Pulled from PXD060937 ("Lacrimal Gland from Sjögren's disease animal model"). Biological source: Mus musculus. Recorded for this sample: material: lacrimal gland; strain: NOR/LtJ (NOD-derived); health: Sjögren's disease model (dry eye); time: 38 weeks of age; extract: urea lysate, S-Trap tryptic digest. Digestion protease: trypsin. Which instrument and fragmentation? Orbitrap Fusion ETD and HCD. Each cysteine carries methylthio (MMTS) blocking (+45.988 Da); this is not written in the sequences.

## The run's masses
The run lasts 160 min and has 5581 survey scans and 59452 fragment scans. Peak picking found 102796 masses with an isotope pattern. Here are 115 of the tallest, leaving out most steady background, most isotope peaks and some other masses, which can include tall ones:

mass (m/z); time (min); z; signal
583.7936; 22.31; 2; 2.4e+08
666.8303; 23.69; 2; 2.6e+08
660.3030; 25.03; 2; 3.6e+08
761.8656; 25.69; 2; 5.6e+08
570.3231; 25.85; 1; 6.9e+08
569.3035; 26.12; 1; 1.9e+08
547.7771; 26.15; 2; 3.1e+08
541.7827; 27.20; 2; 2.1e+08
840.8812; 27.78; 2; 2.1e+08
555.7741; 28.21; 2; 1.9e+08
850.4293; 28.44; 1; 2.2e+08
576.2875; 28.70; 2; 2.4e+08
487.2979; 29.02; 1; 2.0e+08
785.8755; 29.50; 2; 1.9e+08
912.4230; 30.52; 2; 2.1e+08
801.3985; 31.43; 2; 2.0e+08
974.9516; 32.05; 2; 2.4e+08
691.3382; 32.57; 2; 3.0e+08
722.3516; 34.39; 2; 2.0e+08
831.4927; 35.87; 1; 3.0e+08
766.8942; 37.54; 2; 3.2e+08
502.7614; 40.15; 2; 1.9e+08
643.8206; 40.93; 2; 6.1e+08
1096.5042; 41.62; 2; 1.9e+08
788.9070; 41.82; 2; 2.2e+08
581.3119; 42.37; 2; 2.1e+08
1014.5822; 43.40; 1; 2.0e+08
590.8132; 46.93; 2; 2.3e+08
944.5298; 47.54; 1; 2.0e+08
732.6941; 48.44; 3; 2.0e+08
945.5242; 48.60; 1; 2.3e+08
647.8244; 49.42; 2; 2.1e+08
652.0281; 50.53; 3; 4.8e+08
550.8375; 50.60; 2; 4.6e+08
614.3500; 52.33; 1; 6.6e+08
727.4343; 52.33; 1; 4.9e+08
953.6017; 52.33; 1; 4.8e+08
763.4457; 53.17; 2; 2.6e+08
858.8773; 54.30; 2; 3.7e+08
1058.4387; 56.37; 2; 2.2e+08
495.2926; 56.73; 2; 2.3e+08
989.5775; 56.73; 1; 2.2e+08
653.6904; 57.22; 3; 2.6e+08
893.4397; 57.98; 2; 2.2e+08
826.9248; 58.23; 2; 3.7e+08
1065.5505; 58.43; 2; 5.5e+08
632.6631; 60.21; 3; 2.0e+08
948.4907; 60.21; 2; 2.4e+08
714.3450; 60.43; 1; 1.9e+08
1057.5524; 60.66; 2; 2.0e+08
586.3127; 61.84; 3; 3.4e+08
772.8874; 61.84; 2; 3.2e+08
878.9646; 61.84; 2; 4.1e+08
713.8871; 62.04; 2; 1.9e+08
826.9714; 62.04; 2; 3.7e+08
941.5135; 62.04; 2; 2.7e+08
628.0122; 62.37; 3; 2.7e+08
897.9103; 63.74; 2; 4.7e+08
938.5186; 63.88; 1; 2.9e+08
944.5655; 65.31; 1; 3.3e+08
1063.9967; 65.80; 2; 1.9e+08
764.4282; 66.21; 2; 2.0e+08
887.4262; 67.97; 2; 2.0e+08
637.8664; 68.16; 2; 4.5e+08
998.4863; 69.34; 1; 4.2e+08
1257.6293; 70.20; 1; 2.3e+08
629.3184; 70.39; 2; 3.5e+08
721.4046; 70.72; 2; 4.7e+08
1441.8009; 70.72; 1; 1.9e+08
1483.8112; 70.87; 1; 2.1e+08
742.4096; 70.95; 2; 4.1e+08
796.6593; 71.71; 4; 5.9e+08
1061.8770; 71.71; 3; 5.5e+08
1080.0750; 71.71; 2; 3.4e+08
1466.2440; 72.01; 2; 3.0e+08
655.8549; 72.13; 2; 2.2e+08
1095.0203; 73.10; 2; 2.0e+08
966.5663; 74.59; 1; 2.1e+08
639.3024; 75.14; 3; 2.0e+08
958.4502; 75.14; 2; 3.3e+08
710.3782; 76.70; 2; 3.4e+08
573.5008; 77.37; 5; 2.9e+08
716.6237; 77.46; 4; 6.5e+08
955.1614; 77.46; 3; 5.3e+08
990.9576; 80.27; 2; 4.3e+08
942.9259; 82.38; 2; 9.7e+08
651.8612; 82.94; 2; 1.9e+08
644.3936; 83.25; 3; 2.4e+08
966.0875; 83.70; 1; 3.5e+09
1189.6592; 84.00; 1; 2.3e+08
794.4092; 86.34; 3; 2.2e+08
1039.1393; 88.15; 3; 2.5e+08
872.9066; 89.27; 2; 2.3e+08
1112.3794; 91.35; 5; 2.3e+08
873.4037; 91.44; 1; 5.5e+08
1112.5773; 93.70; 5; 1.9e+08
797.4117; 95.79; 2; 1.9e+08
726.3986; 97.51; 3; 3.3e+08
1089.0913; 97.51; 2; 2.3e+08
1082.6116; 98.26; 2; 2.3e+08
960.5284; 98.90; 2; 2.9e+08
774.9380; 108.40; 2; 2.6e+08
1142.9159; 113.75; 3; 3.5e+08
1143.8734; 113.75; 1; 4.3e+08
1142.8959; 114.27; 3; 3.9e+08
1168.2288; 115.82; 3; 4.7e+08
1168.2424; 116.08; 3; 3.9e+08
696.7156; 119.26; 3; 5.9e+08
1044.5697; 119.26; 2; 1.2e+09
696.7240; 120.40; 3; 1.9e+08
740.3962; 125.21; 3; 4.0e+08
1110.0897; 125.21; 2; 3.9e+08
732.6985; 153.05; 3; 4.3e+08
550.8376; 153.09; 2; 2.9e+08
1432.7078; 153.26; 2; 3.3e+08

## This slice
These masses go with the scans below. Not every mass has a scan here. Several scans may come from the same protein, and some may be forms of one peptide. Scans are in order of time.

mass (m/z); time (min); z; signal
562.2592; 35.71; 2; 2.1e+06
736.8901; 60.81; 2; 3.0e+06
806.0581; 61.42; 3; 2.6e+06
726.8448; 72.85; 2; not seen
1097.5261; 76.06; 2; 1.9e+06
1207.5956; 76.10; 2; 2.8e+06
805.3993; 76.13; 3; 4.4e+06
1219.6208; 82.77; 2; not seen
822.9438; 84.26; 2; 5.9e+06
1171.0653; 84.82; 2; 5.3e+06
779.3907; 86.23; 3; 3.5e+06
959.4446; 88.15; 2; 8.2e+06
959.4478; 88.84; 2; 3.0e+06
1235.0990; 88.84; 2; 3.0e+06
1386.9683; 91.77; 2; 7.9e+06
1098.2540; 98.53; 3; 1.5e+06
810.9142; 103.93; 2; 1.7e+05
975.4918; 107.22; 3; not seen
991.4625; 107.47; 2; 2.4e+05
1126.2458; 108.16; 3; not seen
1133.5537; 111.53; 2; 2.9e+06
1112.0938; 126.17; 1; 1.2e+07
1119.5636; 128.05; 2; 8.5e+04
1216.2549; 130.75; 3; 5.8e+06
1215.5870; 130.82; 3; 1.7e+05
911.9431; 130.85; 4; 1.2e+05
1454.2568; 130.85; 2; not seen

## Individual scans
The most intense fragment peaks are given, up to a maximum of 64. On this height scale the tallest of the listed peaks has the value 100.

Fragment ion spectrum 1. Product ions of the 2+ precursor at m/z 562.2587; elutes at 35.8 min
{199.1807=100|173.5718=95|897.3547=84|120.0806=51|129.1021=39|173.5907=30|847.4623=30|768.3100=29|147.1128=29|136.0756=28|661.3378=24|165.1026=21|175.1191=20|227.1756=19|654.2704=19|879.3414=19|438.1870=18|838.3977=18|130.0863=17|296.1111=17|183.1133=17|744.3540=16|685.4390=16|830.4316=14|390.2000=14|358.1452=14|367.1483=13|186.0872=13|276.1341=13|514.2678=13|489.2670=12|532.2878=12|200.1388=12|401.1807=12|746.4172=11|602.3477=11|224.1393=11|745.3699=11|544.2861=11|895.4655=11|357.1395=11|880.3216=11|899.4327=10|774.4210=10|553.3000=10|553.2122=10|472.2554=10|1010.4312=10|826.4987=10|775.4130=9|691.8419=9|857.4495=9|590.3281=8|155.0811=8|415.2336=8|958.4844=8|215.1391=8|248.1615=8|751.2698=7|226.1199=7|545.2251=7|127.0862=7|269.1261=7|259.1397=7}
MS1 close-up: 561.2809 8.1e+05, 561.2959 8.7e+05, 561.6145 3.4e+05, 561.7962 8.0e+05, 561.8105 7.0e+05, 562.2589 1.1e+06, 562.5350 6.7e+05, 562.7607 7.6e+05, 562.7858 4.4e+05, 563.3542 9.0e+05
Annotation:
- y1, 147.1128
- y2, 296.1111
- y3, 367.1483
- y4, 438.1870
- y5, 553.2122
- y6, 654.2704
- y7, 768.3100
- y8, 897.3547
- y9, 1010.4312
- b2, 227.1756
- y1-H2O, 129.1021
- y1-NH3, 130.0863
- y7-NH3, 751.2698
- y8-H2O, 879.3414
- y8-NH3, 880.3216
- b5-H2O, 553.3000
- a2, 199.1807
Top candidate: LIENTDAACK
Conf.: secure, 99%
Other candidates: none

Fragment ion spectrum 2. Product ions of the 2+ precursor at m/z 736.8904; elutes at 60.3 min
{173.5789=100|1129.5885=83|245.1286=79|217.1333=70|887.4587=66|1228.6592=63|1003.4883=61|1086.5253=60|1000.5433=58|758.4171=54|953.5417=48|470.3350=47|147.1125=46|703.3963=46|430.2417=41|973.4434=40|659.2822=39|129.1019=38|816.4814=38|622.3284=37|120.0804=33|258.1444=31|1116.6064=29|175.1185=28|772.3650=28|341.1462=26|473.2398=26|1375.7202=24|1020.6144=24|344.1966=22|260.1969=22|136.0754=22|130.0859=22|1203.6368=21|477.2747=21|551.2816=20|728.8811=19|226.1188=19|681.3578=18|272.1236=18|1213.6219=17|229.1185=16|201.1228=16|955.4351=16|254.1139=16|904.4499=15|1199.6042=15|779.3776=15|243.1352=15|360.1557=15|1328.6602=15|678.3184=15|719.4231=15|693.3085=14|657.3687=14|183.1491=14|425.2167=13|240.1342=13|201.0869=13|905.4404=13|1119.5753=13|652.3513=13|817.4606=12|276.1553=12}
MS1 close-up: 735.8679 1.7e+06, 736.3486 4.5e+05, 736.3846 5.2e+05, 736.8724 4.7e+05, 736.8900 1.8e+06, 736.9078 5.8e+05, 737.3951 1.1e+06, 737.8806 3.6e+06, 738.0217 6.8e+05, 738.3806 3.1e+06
Annotation:
- y1, 175.1185
- y4, 430.2417
- y6, 657.3687
- y7, 758.4171
- y8, 887.4587
- y9, 1000.5433
- y10, 1129.5885
- y11, 1228.6592
- y12, 1375.7202
- b2, 245.1286
- b3, 344.1966
- b4, 473.2398
- a2, 217.1333
- F immonium, 120.0804
Top candidate: PFVELETNLPASR
Conf.: secure, 99%
Other candidates: none

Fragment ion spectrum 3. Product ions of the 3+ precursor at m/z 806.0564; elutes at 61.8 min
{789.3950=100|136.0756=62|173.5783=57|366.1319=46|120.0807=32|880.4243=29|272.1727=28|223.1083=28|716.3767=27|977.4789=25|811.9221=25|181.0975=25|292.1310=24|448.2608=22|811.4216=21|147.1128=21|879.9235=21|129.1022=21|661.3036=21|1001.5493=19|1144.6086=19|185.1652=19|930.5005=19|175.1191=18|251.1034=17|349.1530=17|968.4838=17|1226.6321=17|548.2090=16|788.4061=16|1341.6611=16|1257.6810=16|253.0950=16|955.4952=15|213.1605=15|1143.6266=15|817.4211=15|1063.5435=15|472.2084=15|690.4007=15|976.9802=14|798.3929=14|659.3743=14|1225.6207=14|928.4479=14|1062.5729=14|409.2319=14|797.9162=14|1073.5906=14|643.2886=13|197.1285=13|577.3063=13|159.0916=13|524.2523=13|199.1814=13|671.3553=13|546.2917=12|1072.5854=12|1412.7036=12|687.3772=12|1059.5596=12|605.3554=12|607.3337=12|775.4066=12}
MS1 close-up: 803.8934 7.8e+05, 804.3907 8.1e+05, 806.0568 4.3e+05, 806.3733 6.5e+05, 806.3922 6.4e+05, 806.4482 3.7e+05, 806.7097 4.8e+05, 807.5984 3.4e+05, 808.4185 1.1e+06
Annotation:
- y1, 147.1128
- y5, 577.3063
- b2, 251.1034
- y1-H2O, 129.1022
- a2, 223.1083
- Y immonium, 136.0756
Top candidate: SYALPVAPEPAGCTPELPGEMIK
Conf.: uncertain, 60%
Other candidates: YSTLGPICSQTRVTSGHTAHPR picked at isotope +1 - outside chance, 15%; something unlisted - outside chance, 25%
The fragments do not clearly separate these candidates.

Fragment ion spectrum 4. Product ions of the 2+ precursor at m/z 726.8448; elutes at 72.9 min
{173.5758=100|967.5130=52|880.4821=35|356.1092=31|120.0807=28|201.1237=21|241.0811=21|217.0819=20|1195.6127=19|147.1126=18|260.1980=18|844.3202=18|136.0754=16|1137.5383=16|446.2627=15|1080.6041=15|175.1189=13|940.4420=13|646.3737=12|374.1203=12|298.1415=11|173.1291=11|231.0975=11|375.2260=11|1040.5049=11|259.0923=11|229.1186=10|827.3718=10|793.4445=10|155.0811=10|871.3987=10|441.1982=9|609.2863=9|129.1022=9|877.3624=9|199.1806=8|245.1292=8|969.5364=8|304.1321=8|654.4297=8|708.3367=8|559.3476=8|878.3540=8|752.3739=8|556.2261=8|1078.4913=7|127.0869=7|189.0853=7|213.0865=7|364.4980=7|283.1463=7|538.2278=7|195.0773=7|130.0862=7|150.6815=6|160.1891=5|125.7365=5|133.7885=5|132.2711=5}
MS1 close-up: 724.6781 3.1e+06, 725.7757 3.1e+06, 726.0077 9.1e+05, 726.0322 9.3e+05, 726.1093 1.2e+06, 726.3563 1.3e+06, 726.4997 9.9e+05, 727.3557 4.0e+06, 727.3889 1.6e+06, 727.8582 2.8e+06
Annotation:
- y1, 147.1126
- y2, 260.1980
- y3, 375.2260
- y4, 446.2627
- y10, 1040.5049
- y11, 1137.5383
- b2, 217.0819
- y1-H2O, 129.1022
- y1-NH3, 130.0862
- b3-H2O, 298.1415
- a2, 189.0853
- F immonium, 120.0807
Top candidate: SEVPGIFCAGADLK
Conf.: secure, 99%
Other candidates: none

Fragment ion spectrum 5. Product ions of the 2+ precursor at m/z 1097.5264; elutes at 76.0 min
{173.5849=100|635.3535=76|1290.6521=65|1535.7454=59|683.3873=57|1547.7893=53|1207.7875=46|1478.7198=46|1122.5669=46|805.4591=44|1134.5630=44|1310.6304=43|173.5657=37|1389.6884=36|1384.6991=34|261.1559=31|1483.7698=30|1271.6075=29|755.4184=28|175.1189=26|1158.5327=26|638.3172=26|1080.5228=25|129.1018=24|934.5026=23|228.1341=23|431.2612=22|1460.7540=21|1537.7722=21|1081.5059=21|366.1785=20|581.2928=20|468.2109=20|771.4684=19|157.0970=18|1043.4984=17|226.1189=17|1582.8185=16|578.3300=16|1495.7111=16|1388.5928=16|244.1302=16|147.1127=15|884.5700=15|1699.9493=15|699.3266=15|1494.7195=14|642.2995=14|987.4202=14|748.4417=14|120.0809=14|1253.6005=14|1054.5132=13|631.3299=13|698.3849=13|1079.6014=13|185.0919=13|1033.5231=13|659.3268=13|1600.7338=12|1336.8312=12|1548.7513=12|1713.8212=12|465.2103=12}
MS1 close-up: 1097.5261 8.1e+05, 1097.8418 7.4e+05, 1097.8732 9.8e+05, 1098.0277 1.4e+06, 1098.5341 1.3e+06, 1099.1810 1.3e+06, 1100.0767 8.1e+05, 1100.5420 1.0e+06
Annotation:
- y1, 147.1127
- y2, 261.1559
- y4, 431.2612
- y5, 578.3300
- y6, 635.3535
- y7, 748.4417
- y8, 805.4591
- y9, 934.5026
- y11, 1122.5669
- y12, 1253.6005
- y13, 1310.6304
- y15, 1478.7198
- y16, 1535.7454
- b3, 228.1341
- b7, 659.3268
- y1-H2O, 129.1018
- y2-NH3, 244.1302
- b7-NH3, 642.2995
- b8-NH3, 699.3266
- b17-CH4SO, 1495.7111
- a7, 631.3299
- internal GPA, 226.1189
- F immonium, 120.0809
Top candidate: GIGM(+15.99)GNLGPAGMGMEGIGFGINK
Conf.: secure, 99%
Other candidates: none

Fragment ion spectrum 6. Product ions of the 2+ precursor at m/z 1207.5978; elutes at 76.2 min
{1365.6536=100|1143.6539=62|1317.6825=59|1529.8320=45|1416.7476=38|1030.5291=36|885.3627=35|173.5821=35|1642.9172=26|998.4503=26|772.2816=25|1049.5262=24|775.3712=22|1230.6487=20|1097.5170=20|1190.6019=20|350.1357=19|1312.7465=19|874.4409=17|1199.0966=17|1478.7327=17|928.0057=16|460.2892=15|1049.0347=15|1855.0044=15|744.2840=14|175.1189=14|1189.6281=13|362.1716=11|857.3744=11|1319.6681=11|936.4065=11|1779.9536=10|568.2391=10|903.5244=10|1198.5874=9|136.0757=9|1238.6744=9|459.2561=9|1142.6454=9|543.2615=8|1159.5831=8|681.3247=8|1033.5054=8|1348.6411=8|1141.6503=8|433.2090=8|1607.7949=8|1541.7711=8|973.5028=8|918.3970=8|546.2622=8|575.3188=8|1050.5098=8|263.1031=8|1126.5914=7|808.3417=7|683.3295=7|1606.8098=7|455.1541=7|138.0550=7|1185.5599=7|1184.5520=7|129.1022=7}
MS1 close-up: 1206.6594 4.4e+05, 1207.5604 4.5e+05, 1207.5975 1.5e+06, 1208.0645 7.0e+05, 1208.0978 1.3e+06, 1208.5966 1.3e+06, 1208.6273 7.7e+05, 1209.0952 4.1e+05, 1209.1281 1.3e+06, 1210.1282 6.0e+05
Annotation:
- y1, 175.1189
- y4, 546.2622
- y7, 775.3712
- y8, 874.4409
- y9, 973.5028
- y10, 1030.5291
- y12, 1230.6487
- y13, 1317.6825
- y14, 1416.7476
- y15, 1529.8320
- y16, 1642.9172
- y20++, 1049.0347
- b7, 772.2816
- b8, 885.3627
- b9, 998.4503
- b10, 1097.5170
- b11, 1184.5520
- y11-NH3, 1126.5914
- a7, 744.2840
- parent-H2O++, 1198.5874
- parent-NH3++, 1199.0966
- internal PCAH, 455.1541
- internal PCAHL, 568.2391
- internal PCAHLL, 681.3247
- b11 iso1, 1185.5599
Top candidate: STEPCAHLLVSSIGVVGTAEQNR
Conf.: secure, 99%
Other candidates: none

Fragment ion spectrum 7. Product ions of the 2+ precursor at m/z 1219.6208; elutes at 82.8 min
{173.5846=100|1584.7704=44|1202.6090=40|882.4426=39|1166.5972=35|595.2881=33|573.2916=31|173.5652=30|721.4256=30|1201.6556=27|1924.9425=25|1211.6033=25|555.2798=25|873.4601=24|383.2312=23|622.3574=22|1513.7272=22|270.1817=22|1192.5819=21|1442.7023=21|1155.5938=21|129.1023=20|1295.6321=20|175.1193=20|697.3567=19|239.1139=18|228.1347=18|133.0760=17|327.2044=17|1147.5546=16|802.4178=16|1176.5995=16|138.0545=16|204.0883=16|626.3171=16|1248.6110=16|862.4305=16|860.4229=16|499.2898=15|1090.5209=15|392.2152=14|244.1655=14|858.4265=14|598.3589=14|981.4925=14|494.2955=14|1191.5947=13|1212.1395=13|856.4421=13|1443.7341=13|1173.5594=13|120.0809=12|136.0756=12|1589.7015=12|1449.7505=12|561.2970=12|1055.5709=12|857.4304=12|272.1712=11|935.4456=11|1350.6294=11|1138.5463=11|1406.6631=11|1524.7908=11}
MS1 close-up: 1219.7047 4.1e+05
Annotation:
- y1, 175.1193
- y5, 561.2970
- y8, 862.4305
- y10, 1090.5209
- y11, 1147.5546
- y12, 1248.6110
- y18, 1924.9425
- b4-H2O, 383.2312
- Y immonium, 136.0756
Top candidate: LSISLPSYESLTGLDEATPTSTR
Conf.: probable, 90%
Other candidates: none

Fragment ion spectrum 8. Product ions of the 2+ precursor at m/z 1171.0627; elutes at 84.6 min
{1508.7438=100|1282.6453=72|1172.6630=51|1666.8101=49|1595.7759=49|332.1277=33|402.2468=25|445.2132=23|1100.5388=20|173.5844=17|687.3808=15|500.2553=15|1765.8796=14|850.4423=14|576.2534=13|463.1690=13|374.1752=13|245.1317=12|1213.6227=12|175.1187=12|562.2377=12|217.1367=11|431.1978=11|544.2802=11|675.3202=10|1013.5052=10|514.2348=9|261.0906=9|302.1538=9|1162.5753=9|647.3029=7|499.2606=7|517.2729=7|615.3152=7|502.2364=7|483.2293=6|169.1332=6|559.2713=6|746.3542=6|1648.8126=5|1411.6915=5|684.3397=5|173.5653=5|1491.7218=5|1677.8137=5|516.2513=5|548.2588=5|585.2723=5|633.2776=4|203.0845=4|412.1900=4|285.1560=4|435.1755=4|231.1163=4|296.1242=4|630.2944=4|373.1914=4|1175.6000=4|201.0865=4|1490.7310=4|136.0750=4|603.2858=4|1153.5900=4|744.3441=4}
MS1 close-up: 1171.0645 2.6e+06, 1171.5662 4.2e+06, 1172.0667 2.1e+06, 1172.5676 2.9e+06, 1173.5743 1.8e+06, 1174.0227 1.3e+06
Annotation:
- y1, 175.1187
- y11++, 630.2944
- b2, 245.1317
- b3, 302.1538
- b4, 431.1978
- b5, 502.2364
- y4-NH3, 500.2553
- a2, 217.1367
- Y immonium, 136.0750
Top candidate: MLGEARYGGFEPSTQEADARR
Conf.: outside chance, 30%
Other candidates: something unlisted - favoured, 70%

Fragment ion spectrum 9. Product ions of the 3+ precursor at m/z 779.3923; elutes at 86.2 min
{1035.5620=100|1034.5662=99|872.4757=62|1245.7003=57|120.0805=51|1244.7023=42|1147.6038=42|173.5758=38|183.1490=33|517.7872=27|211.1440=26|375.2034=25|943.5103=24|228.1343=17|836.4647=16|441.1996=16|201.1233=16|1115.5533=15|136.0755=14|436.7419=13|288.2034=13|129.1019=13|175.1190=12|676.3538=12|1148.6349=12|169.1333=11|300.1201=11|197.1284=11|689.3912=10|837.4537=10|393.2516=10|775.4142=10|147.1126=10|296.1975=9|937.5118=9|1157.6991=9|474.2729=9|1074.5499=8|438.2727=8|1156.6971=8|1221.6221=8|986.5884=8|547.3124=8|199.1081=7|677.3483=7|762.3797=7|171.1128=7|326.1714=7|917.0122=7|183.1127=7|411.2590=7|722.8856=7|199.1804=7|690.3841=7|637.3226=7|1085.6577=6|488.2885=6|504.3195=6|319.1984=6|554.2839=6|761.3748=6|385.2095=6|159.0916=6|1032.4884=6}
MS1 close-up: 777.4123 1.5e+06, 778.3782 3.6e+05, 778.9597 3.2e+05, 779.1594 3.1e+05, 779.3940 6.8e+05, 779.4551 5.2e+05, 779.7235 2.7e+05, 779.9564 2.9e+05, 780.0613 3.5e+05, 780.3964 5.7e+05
Annotation:
- y1, 147.1126
- y3, 319.1984
- y5, 547.3124
- y6, 676.3538
- y7, 775.4142
- y8, 872.4757
- y8++, 436.7419
- y9, 943.5103
- y10, 1074.5499
- y11, 1221.6221
- b2, 228.1343
- b3, 375.2034
- b4, 488.2885
- b11, 1115.5533
- y1-H2O, 129.1019
- y2-NH3, 201.1233
- internal PVE, 326.1714
- internal PVED, 441.1996
- internal NFLV, 474.2729
- internal PVEDI, 554.2839
- F immonium, 120.0805
Top candidate: INFLVNN(+0.98)GGGQFMAPVEDITAK
Conf.: favoured, 70%
Other candidates: INFLVN(+0.98)NGGGQFMAPVEDITAK - outside chance, 15%; INFLVNNGGGQ(+0.98)FMAPVEDITAK - outside chance, 10%
Same sequence; the site is what is uncertain.

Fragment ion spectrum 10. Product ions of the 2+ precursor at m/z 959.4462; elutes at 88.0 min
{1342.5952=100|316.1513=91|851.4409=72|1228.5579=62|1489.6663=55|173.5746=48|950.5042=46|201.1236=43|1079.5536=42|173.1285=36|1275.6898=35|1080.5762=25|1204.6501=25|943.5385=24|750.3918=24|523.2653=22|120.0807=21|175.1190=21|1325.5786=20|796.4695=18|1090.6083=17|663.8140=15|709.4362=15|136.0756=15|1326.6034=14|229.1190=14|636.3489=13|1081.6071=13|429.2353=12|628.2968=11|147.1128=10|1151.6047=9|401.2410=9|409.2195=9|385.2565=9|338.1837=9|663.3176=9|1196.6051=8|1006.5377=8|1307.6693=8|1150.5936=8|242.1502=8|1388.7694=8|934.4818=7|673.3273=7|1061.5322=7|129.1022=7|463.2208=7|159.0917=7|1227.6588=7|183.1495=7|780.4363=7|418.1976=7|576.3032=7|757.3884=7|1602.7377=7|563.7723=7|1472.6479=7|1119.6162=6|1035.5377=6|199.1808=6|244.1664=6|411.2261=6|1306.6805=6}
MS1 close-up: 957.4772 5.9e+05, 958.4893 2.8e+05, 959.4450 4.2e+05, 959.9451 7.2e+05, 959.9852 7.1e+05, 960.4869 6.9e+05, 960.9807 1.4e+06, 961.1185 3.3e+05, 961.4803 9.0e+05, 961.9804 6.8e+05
Annotation:
- y1, 175.1190
- y2, 338.1837
- y3, 409.2195
- y4, 523.2653
- y5, 636.3489
- y6, 750.3918
- y7, 851.4409
- y8, 950.5042
- y9, 1079.5536
- y10, 1228.5579
- y11, 1342.5952
- y12, 1489.6663
- y13, 1602.7377
- b2, 201.1236
- b3, 316.1513
- b4, 429.2353
- b5, 576.3032
- y9-H2O, 1061.5322
- y11-NH3, 1325.5786
- y12-NH3, 1472.6479
- b4-H2O, 411.2261
- b6-NH3, 673.3273
- a2, 173.1285
- a4, 401.2410
- internal LD, 229.1190
- F immonium, 120.0807
- Y immonium, 136.0756
Top candidate: SLDLFNCEVTNLNAYR
Conf.: secure, 99%
Other candidates: none

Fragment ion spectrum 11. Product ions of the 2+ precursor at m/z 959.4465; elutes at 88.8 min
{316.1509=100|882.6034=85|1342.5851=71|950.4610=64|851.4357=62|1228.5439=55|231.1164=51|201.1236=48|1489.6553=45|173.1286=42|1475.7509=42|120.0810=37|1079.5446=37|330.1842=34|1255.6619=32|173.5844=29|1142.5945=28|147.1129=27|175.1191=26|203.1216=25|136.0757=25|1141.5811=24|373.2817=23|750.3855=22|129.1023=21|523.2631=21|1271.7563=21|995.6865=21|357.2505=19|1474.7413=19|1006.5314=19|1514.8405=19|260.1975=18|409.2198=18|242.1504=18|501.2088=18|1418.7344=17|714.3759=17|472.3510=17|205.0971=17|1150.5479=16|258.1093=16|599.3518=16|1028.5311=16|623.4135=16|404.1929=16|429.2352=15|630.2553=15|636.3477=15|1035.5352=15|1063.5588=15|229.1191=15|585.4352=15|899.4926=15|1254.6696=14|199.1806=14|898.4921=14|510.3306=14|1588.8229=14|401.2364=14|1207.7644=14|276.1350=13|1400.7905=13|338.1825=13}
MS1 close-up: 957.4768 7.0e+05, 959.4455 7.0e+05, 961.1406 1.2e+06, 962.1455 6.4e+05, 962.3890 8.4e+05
The same precursor as scan 10. The peaks in common include scan 10's y4, y5, y6, y7, y9, y10, y11 and y12.
Annotation:
- y1, 175.1191
- y2, 338.1825
- y3, 409.2198
- y4, 523.2631
- y5, 636.3477
- y6, 750.3855
- y7, 851.4357
- y9, 1079.5446
- y10, 1228.5439
- y11, 1342.5851
- y12, 1489.6553
- b2, 201.1236
- b3, 316.1509
- b4, 429.2352
- a2, 173.1286
- a4, 401.2364
- F immonium, 120.0810
- Y immonium, 136.0757
Top candidate: SLDLFNCEVTNLNAYR
Conf.: secure, 99%
Other candidates: none
Another precursor seems to contribute: MVVLGYINEAIDAGNPLK [z=2] - y1 147.1129, b2 231.1164, y2 260.1975, b3 330.1842, y3 357.2505, y6 599.3518, y7 714.3759, y11 1141.5811, y12 1254.6696

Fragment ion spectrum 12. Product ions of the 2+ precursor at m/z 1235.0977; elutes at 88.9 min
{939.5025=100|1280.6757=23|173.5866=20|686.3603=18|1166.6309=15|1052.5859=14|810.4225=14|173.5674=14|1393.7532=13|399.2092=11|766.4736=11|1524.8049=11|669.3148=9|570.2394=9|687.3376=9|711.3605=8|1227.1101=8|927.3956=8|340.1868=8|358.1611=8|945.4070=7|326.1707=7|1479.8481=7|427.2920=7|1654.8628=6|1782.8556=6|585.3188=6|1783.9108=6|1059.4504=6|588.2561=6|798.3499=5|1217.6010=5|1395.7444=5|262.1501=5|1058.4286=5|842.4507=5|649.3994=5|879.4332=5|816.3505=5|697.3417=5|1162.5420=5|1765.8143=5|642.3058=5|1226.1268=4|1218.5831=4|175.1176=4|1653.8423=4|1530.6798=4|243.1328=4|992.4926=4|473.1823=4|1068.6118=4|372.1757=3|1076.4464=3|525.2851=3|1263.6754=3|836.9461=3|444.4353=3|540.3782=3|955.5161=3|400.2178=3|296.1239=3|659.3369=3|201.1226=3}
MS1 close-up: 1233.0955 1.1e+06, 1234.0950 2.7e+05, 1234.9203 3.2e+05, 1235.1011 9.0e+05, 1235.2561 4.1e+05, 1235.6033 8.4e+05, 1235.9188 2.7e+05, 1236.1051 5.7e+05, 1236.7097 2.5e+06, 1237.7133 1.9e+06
Annotation:
- y1, 175.1176
- y2, 262.1501
- y3, 399.2092
- y5, 585.3188
- y6, 686.3603
- y8, 842.4507
- y9, 939.5025
- y10, 1052.5859
- y11, 1166.6309
- y12, 1280.6757
- y13, 1393.7532
- y14, 1524.8049
- y15, 1653.8423
- y16, 1782.8556
- b5, 588.2561
- b7, 816.3505
- b8, 945.4070
- b9, 1076.4464
- b13, 1530.6798
- b3-H2O, 326.1707
- b5-H2O, 570.2394
- b6-H2O, 669.3148
- b7-H2O, 798.3499
- b8-H2O, 927.3956
- b9-H2O, 1058.4286
- b16-H2O, 1765.8143
- internal VT, 201.1226
- internal IE, 243.1328
- internal IED, 358.1611
Top candidate: ETIEDVEEMLNNLPGVTSVHSR
Conf.: secure, 99%
Other candidates: none

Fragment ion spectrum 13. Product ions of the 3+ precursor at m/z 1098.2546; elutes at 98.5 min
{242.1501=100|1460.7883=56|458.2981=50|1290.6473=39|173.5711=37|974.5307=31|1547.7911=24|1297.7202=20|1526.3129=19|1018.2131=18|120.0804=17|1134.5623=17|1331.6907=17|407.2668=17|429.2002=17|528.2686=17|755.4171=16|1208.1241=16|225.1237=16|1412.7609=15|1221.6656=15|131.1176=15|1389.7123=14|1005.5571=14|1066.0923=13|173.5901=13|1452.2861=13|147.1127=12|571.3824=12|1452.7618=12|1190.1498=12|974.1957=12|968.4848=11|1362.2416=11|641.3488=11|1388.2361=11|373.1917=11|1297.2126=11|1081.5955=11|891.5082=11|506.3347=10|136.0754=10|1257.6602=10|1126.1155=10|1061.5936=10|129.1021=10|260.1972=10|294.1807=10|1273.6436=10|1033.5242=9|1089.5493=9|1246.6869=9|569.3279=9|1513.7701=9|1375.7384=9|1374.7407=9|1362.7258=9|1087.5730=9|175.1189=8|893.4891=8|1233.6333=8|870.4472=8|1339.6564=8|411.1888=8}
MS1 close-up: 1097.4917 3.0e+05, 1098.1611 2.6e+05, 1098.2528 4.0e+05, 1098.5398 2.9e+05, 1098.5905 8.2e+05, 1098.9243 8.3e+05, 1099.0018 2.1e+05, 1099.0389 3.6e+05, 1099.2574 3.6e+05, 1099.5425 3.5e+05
Annotation:
- y1, 147.1127
- y2, 260.1972
- y3, 407.2668
- y4, 506.3347
- y12, 1374.7407
- y18++, 1061.5936
- y19++, 1126.1155
- y20++, 1190.1498
- y21++, 1246.6869
- y22++, 1297.2126
- y25++, 1460.7883
- y25+++, 974.1957
- y26++, 1526.3129
- b2, 242.1501
- b3, 373.1917
- y1-H2O, 129.1021
- y25-NH3++, 1452.2861
- b2-NH3, 225.1237
- internal PTET, 429.2002
- F immonium, 120.0804
- y25+++ iso1, 974.5307
- y22++ iso1, 1297.7202
- y12 iso1, 1375.7384
Top candidate: IQMPTETLQELLDLHRPIESEAIEVFLK
Conf.: probable, 90%
Other candidates: none

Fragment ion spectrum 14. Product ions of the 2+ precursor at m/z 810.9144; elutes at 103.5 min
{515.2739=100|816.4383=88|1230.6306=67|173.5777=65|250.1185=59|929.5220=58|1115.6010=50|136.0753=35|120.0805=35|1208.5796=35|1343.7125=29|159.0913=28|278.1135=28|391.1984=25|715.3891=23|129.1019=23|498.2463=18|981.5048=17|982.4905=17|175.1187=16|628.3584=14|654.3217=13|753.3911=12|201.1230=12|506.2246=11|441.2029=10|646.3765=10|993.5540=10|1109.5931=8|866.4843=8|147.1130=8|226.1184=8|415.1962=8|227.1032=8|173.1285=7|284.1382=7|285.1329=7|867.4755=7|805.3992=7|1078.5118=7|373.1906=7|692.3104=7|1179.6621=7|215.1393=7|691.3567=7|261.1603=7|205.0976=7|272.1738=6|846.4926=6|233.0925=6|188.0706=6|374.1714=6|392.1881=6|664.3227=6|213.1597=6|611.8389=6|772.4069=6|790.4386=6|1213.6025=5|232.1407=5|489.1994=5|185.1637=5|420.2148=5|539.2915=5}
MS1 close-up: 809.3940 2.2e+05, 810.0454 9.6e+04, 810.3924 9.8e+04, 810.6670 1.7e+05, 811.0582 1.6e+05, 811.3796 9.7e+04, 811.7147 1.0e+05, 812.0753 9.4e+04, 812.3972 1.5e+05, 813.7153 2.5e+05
Annotation:
- y1, 175.1187
- y2, 232.1407
- y4, 515.2739
- y5, 628.3584
- y6, 715.3891
- y7, 816.4383
- y8, 929.5220
- y9, 1115.6010
- y10, 1230.6306
- y11, 1343.7125
- b2, 278.1135
- b3, 391.1984
- b4, 506.2246
- b5, 692.3104
- y4-NH3, 498.2463
- y10-NH3, 1213.6025
- b3-H2O, 373.1906
- b3-NH3, 374.1714
- b4-NH3, 489.1994
- a2, 250.1185
- internal SI-CO, 173.1285
- internal SI, 201.1230
- internal LT, 215.1393
- internal PW, 284.1382
- internal LDW, 415.1962
- Y immonium, 136.0753
- W immonium, 159.0913
Top candidate: NYLDWLTSIPWGR
Conf.: secure, 99%
Other candidates: none

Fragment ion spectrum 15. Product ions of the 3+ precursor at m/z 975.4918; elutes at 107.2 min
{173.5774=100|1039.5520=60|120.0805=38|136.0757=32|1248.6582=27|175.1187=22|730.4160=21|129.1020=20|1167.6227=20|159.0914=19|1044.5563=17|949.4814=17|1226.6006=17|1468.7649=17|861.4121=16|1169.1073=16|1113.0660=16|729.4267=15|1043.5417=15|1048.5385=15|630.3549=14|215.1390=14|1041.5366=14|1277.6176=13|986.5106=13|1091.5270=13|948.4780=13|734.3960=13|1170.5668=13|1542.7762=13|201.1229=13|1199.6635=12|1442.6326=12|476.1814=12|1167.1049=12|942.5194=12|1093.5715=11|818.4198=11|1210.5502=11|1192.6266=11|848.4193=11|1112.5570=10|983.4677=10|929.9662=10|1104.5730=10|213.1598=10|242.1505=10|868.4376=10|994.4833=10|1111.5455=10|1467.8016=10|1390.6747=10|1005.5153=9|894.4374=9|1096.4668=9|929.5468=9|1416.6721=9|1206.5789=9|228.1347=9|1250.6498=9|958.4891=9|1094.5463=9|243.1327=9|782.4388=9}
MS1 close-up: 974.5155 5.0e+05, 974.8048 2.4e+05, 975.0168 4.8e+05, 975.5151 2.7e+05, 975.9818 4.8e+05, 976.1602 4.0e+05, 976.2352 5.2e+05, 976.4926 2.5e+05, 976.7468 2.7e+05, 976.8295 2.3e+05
Annotation:
- y1, 175.1187
- y6, 630.3549
- y7, 729.4267
- y9, 929.5468
- y10, 1044.5563
- y12, 1248.6582
- y14, 1542.7762
- F immonium, 120.0805
- Y immonium, 136.0757
Top candidate: QASPSQESINQLVYMGFDTVVAEAALR
Conf.: probable, 90%
Other candidates: none

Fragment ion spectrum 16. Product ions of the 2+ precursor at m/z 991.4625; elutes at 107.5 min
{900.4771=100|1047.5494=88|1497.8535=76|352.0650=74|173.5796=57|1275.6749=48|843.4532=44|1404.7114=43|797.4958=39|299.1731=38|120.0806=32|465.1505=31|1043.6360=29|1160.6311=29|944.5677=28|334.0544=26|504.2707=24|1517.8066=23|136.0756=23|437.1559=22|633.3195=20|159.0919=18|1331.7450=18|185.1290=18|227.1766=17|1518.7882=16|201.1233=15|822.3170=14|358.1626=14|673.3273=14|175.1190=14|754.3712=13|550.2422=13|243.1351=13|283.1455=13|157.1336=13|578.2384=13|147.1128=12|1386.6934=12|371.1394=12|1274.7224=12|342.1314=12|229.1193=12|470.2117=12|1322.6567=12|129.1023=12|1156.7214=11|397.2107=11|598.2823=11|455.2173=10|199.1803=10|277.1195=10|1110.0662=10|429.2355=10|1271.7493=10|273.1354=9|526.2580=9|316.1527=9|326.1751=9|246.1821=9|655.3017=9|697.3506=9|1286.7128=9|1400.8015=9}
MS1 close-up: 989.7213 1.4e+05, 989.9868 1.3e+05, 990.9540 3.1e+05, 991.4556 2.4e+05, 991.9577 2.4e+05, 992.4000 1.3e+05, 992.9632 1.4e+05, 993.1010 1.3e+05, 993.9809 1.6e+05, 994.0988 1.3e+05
Annotation:
- y1, 147.1128
- y2, 246.1821
- y4, 504.2707
- y5, 633.3195
- y7, 843.4532
- y8, 900.4771
- y9, 1047.5494
- y10, 1160.6311
- y11, 1275.6749
- y12, 1404.7114
- y13, 1517.8066
- b3, 352.0650
- b4, 465.1505
- b5, 578.2384
- b7, 822.3170
- y1-H2O, 129.1023
- y12-H2O, 1386.6934
- b3-H2O, 334.0544
- a4, 437.1559
- a5, 550.2422
- internal LL-CO, 199.1803
- internal DL-CO, 201.1233
- internal LL, 227.1766
- internal DL, 229.1193
- internal LE, 243.1351
- internal SDL, 316.1527
- internal LED, 358.1626
- internal GPLE, 397.2107
- internal SDLL, 429.2355
- internal PLEEE, 598.2823
- internal PLEEEV, 697.3506
- F immonium, 120.0806
Top candidate: CSDLLEDIFGPLEEEVK
Conf.: secure, 99%
Other candidates: none

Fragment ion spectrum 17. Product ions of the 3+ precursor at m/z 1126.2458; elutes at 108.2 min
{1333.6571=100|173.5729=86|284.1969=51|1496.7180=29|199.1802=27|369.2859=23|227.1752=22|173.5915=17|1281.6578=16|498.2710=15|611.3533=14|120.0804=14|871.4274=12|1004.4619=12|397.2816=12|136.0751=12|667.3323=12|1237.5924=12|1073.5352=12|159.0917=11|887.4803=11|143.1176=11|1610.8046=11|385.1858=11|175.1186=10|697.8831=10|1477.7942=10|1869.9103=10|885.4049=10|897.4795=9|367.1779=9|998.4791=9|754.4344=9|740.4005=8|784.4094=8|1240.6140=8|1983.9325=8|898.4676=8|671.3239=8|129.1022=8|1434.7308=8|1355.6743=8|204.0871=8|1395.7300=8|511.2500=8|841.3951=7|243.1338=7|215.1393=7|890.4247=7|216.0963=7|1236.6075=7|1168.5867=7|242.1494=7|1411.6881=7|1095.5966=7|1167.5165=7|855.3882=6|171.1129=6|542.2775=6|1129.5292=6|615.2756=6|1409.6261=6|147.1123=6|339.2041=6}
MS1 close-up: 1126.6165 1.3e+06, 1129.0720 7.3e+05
Annotation:
- y1, 175.1186
- y7, 887.4803
- y9, 1073.5352
- y10, 1236.6075
- y11, 1333.6571
- y11++, 667.3323
- y12, 1496.7180
- y15, 1869.9103
- y20++, 1240.6140
- b2, 227.1752
- b3, 284.1969
- b4, 397.2816
- b8, 897.4795
- b10, 1095.5966
- b11, 1281.6578
- a2, 199.1802
- a4, 369.2859
- internal IG-CO, 143.1176
- internal IG, 171.1129
- internal IE-CO, 215.1393
- internal IE, 243.1338
- internal PTW-H2O, 367.1779
- internal PTW, 385.1858
- internal PTWI, 498.2710
- internal PTWII, 611.3533
- Y immonium, 136.0751
- W immonium, 159.0917
Top candidate: LIGIIEEEPTWIIMELYPYGELGHYLER
Conf.: probable, 90%
Other candidates: none

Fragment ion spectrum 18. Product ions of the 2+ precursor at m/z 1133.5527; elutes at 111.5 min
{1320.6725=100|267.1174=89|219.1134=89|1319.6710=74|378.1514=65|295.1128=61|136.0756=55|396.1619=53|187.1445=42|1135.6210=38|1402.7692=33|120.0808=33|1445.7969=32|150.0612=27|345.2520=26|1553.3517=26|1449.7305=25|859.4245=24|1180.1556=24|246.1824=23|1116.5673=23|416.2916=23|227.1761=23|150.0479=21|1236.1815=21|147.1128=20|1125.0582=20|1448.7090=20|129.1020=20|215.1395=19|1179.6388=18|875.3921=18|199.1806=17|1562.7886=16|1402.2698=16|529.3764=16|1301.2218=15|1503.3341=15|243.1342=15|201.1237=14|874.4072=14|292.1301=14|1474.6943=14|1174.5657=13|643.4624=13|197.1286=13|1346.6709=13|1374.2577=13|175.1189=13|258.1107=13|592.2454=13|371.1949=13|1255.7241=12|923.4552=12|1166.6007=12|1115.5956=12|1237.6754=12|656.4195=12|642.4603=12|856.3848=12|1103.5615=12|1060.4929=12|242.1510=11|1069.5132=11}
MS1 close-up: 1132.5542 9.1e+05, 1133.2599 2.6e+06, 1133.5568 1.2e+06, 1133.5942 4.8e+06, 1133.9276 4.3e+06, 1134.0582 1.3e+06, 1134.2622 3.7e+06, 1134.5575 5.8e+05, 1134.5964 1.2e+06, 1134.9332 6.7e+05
Annotation:
- y1, 147.1128
- y11, 1319.6710
- y12, 1448.7090
- b2, 227.1761
- b5, 592.2454
- y1-H2O, 129.1020
- a2, 199.1806
- parent-NH3++, 1125.0582
- y11 iso1, 1320.6725
Top candidate: LLCESLLEPGCQLESLWIK
Conf.: probable, 90%
Other candidates: none
Another precursor seems to contribute: YMTISGFQIEETIDRETSGNLEQLLLAVVK [z=3] - y2 246.1824, b2 295.1128, y3 345.2520, b3 396.1619, y5 529.3764, y6 642.4603

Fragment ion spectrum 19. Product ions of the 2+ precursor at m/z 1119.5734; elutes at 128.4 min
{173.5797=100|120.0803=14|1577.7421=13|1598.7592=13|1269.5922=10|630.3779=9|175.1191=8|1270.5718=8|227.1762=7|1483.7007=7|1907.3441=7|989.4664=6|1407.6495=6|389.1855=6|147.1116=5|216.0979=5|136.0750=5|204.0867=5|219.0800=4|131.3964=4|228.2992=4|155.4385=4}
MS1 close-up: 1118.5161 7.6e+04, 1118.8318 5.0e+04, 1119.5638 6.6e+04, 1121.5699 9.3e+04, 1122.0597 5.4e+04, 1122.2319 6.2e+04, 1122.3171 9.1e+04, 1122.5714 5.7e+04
Annotation:
- y1, 175.1191
- y5, 630.3779
- y10, 1269.5922
- y12, 1483.7007
- y13, 1598.7592
- b2, 227.1762
- F immonium, 120.0803
Top candidate: LLLAEVDTLLFDCDGVLWR picked at isotope +1
Conf.: probable, 90%
Other candidates: none

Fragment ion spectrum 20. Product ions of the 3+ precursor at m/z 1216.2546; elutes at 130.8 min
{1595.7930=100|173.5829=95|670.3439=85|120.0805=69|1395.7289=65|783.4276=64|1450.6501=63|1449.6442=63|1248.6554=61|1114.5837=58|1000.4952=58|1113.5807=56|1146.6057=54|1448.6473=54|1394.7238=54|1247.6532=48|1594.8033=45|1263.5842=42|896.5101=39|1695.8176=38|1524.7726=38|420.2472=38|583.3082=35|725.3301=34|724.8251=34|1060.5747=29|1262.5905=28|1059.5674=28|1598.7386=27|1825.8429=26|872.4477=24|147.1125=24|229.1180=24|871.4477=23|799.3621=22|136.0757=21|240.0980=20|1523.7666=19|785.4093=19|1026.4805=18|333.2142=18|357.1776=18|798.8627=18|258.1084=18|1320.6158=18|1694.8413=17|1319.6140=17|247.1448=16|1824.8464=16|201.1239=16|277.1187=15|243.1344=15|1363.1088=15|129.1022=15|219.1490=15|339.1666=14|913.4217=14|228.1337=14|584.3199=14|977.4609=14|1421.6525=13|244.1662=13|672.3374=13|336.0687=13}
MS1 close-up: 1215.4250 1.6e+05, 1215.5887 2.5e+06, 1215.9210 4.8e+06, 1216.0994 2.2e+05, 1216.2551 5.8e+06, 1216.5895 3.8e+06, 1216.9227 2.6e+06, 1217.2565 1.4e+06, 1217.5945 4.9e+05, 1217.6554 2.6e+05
Annotation:
- y1, 147.1125
- y3, 333.2142
- y4, 420.2472
- y5, 583.3082
- y6, 670.3439
- y7, 783.4276
- y8, 896.5101
- y9, 1059.5674
- y10, 1146.6057
- y11, 1247.6532
- y12, 1394.7238
- y13, 1523.7666
- y14, 1594.8033
- b2, 243.1344
- b7, 871.4477
- b8, 1000.4952
- b9, 1113.5807
- b10, 1262.5905
- b12, 1448.6473
- b12++, 724.8251
- y1-H2O, 129.1022
- internal LS, 201.1239
- internal FV-CO, 219.1490
- internal QV, 228.1337
- internal VE, 229.1180
- internal EQ-H2O, 240.0980
- internal FV, 247.1448
- internal EQ, 258.1084
- internal EF, 277.1187
- internal CGE, 336.0687
- internal VEQ-H2O, 339.1666
- internal VEQ, 357.1776
- F immonium, 120.0805
- Y immonium, 136.0757
- b12++ iso1, 725.3301
- b7 iso1, 872.4477
- y9 iso1, 1060.5747
- b9 iso1, 1114.5837
- y11 iso1, 1248.6554
- b10 iso1, 1263.5842
- y12 iso1, 1395.7289
- b12 iso1, 1449.6442
- b12 iso2, 1450.6501
- y13 iso1, 1524.7726
- y14 iso1, 1595.7930
Top candidate: LETLREEELCGEFVEQVAEFTSYILSYSSVK picked at isotope +2
Conf.: secure, 98%
Other candidates: none

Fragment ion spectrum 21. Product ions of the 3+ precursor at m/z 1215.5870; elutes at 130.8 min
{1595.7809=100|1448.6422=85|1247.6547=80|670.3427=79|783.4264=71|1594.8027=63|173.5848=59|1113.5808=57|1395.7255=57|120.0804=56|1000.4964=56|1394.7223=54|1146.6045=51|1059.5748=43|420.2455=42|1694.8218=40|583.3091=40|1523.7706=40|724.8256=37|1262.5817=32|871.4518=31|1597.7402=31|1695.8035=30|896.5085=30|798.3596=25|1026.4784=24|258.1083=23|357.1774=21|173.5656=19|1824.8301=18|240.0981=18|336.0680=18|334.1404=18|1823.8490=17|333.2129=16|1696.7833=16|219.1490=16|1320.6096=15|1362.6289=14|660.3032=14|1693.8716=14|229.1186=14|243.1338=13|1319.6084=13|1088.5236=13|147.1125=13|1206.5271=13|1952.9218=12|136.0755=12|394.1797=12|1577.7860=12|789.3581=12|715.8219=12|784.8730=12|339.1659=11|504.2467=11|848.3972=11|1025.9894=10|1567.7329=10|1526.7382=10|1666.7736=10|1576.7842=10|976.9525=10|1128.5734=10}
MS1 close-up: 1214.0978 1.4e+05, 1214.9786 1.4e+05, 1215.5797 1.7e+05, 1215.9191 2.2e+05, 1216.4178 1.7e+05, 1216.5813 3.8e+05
Annotation:
- y1, 147.1125
- y3, 333.2129
- y4, 420.2455
- y5, 583.3091
- y6, 670.3427
- y7, 783.4264
- y8, 896.5085
- y9, 1059.5748
- y10, 1146.6045
- y11, 1247.6547
- y12, 1394.7223
- y13, 1523.7706
- y14, 1594.8027
- y15, 1693.8716
- b2, 243.1338
- b7, 871.4518
- b8, 1000.4964
- b9, 1113.5808
- b10, 1262.5817
- b11, 1319.6084
- b11++, 660.3032
- b12, 1448.6422
- b12++, 724.8256
- b13++, 798.3596
- y14-H2O, 1576.7842
- y14-NH3, 1577.7860
- b12-H2O++, 715.8219
- b13-H2O++, 789.3581
- internal VE, 229.1186
- internal EQ-H2O, 240.0981
- internal EQ, 258.1083
- internal GEF, 334.1404
- internal CGE, 336.0680
- internal VEQ-H2O, 339.1659
- internal VEQ, 357.1774
- internal FVEQ, 504.2467
- F immonium, 120.0804
- Y immonium, 136.0755
- b11 iso1, 1320.6096
- y12 iso1, 1395.7255
Top candidate: LETLREEELCGEFVEQVAEFTSYILSYSSVK
Conf.: secure, 99%
Other candidates: none

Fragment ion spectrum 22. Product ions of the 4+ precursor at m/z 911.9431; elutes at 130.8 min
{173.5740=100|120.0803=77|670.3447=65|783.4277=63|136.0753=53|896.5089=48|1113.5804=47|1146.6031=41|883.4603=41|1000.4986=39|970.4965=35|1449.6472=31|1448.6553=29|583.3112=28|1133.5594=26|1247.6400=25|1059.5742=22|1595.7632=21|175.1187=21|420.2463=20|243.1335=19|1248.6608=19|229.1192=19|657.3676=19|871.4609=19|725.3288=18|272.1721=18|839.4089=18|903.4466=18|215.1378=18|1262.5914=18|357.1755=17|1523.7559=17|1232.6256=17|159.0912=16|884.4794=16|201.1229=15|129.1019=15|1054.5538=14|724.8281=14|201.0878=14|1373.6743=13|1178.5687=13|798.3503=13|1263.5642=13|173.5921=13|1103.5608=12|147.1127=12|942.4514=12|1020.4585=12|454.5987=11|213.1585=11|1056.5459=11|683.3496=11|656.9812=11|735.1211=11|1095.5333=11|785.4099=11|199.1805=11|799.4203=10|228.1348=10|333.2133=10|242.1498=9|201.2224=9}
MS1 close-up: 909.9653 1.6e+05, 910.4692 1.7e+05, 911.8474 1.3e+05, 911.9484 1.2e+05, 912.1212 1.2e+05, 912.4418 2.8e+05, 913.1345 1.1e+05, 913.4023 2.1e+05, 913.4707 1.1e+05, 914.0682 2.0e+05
Same neutral mass as scan 21, at another charge and at about the same time. Recurring here: scan 21's y5, y6, y7, y8, y9, y10, y11 and y13.
Annotation:
- y1, 147.1127
- y3, 333.2133
- y4, 420.2463
- y5, 583.3112
- y6, 670.3447
- y7, 783.4277
- y8, 896.5089
- y9, 1059.5742
- y10, 1146.6031
- y11, 1247.6400
- y13, 1523.7559
- b2, 243.1335
- b7, 871.4609
- b8, 1000.4986
- b9, 1113.5804
- b10, 1262.5914
- b12, 1448.6553
- b12++, 724.8281
- b13++, 798.3503
- y1-H2O, 129.1019
- a2, 215.1378
- internal AE, 201.0878
- internal LS, 201.1229
- internal QV, 228.1348
- internal VE, 229.1192
- internal VEQ, 357.1755
- F immonium, 120.0803
- Y immonium, 136.0753
- b12++ iso1, 725.3288
- b12 iso1, 1449.6472
Top candidate: LETLREEELCGEFVEQVAEFTSYILSYSSVK
Conf.: secure, 99%
Other candidates: none

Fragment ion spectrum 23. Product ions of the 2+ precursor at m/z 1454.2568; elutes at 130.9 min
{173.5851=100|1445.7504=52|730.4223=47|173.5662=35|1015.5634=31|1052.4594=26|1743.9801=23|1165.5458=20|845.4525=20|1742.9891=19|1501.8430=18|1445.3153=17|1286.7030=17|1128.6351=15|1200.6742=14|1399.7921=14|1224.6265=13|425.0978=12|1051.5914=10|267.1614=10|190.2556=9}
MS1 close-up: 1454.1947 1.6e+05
Annotation:
- y7, 730.4223
- y8, 845.4525
- y10, 1015.5634
- y11, 1128.6351
- y13, 1286.7030
- y14, 1399.7921
- y17, 1742.9891
- b9, 1052.4594
- b10, 1165.5458
- parent-NH3++, 1445.7504
- y17 iso1, 1743.9801
Top candidate: ENISQDIDHILETLSALAVDLGGTNLR
Conf.: probable, 90%
Other candidates: none

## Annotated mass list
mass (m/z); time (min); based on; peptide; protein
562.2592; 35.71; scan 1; LIENTDAACK; Gstk1
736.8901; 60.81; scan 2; PFVELETNLPASR; Ddt
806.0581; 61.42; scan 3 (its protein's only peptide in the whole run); SYALPVAPEPAGCTPELPGEMIK (uncertain); Drosha, if the peptide is right (rests on one peptide)
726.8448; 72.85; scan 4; SEVPGIFCAGADLK; Auh
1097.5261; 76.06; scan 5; GIGM(+15.99)GNLGPAGMGMEGIGFGINK; Hnrnpm
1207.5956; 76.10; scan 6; STEPCAHLLVSSIGVVGTAEQNR; Ddt
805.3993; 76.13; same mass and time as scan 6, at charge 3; STEPCAHLLVSSIGVVGTAEQNR; Ddt
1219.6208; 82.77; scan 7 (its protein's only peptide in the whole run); LSISLPSYESLTGLDEATPTSTR; Tmem51 (rests on one peptide)
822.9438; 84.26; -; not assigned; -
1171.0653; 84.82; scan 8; MLGEARYGGFEPSTQEADARR (only a guess); -
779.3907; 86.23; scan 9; INFLVNN(+0.98)GGGQFMAPVEDITAK (site uncertain); Pecr
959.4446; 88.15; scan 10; SLDLFNCEVTNLNAYR; Anp32a
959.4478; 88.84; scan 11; SLDLFNCEVTNLNAYR; Anp32a
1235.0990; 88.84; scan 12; ETIEDVEEMLNNLPGVTSVHSR; Psmd13
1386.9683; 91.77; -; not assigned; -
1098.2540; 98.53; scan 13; IQMPTETLQELLDLHRPIESEAIEVFLK; Gbp2
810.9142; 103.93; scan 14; NYLDWLTSIPWGR; Lonp1
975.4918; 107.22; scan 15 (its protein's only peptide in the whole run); QASPSQESINQLVYMGFDTVVAEAALR; Nub1 (rests on one peptide)
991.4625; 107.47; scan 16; CSDLLEDIFGPLEEEVK; Gbp2
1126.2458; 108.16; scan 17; LIGIIEEEPTWIIMELYPYGELGHYLER; Ptk2b
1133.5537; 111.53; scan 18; LLCESLLEPGCQLESLWIK; Rnh1
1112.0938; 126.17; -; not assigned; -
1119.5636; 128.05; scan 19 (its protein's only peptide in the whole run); LLLAEVDTLLFDCDGVLWR picked at isotope +1; Pgp (rests on one peptide)
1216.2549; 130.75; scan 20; LETLREEELCGEFVEQVAEFTSYILSYSSVK picked at isotope +2; Gbp2
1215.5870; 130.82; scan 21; LETLREEELCGEFVEQVAEFTSYILSYSSVK; Gbp2
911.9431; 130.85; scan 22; LETLREEELCGEFVEQVAEFTSYILSYSSVK; Gbp2
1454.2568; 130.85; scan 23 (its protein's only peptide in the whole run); ENISQDIDHILETLSALAVDLGGTNLR; Gne (rests on one peptide)

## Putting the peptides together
- Scans 2 and 6: 2 peptides of D-dopachrome decarboxylase (Ddt, O35215). These scans cover residues 2-14 and 53-75 of its 118 residues.
- Scans 13, 16, 20, 21 and 22: 3 peptides of Guanylate-binding protein 2 (Gbp2, Q9Z0E6). These scans cover residues 248-278, 341-368 and 405-421 of its 589 residues.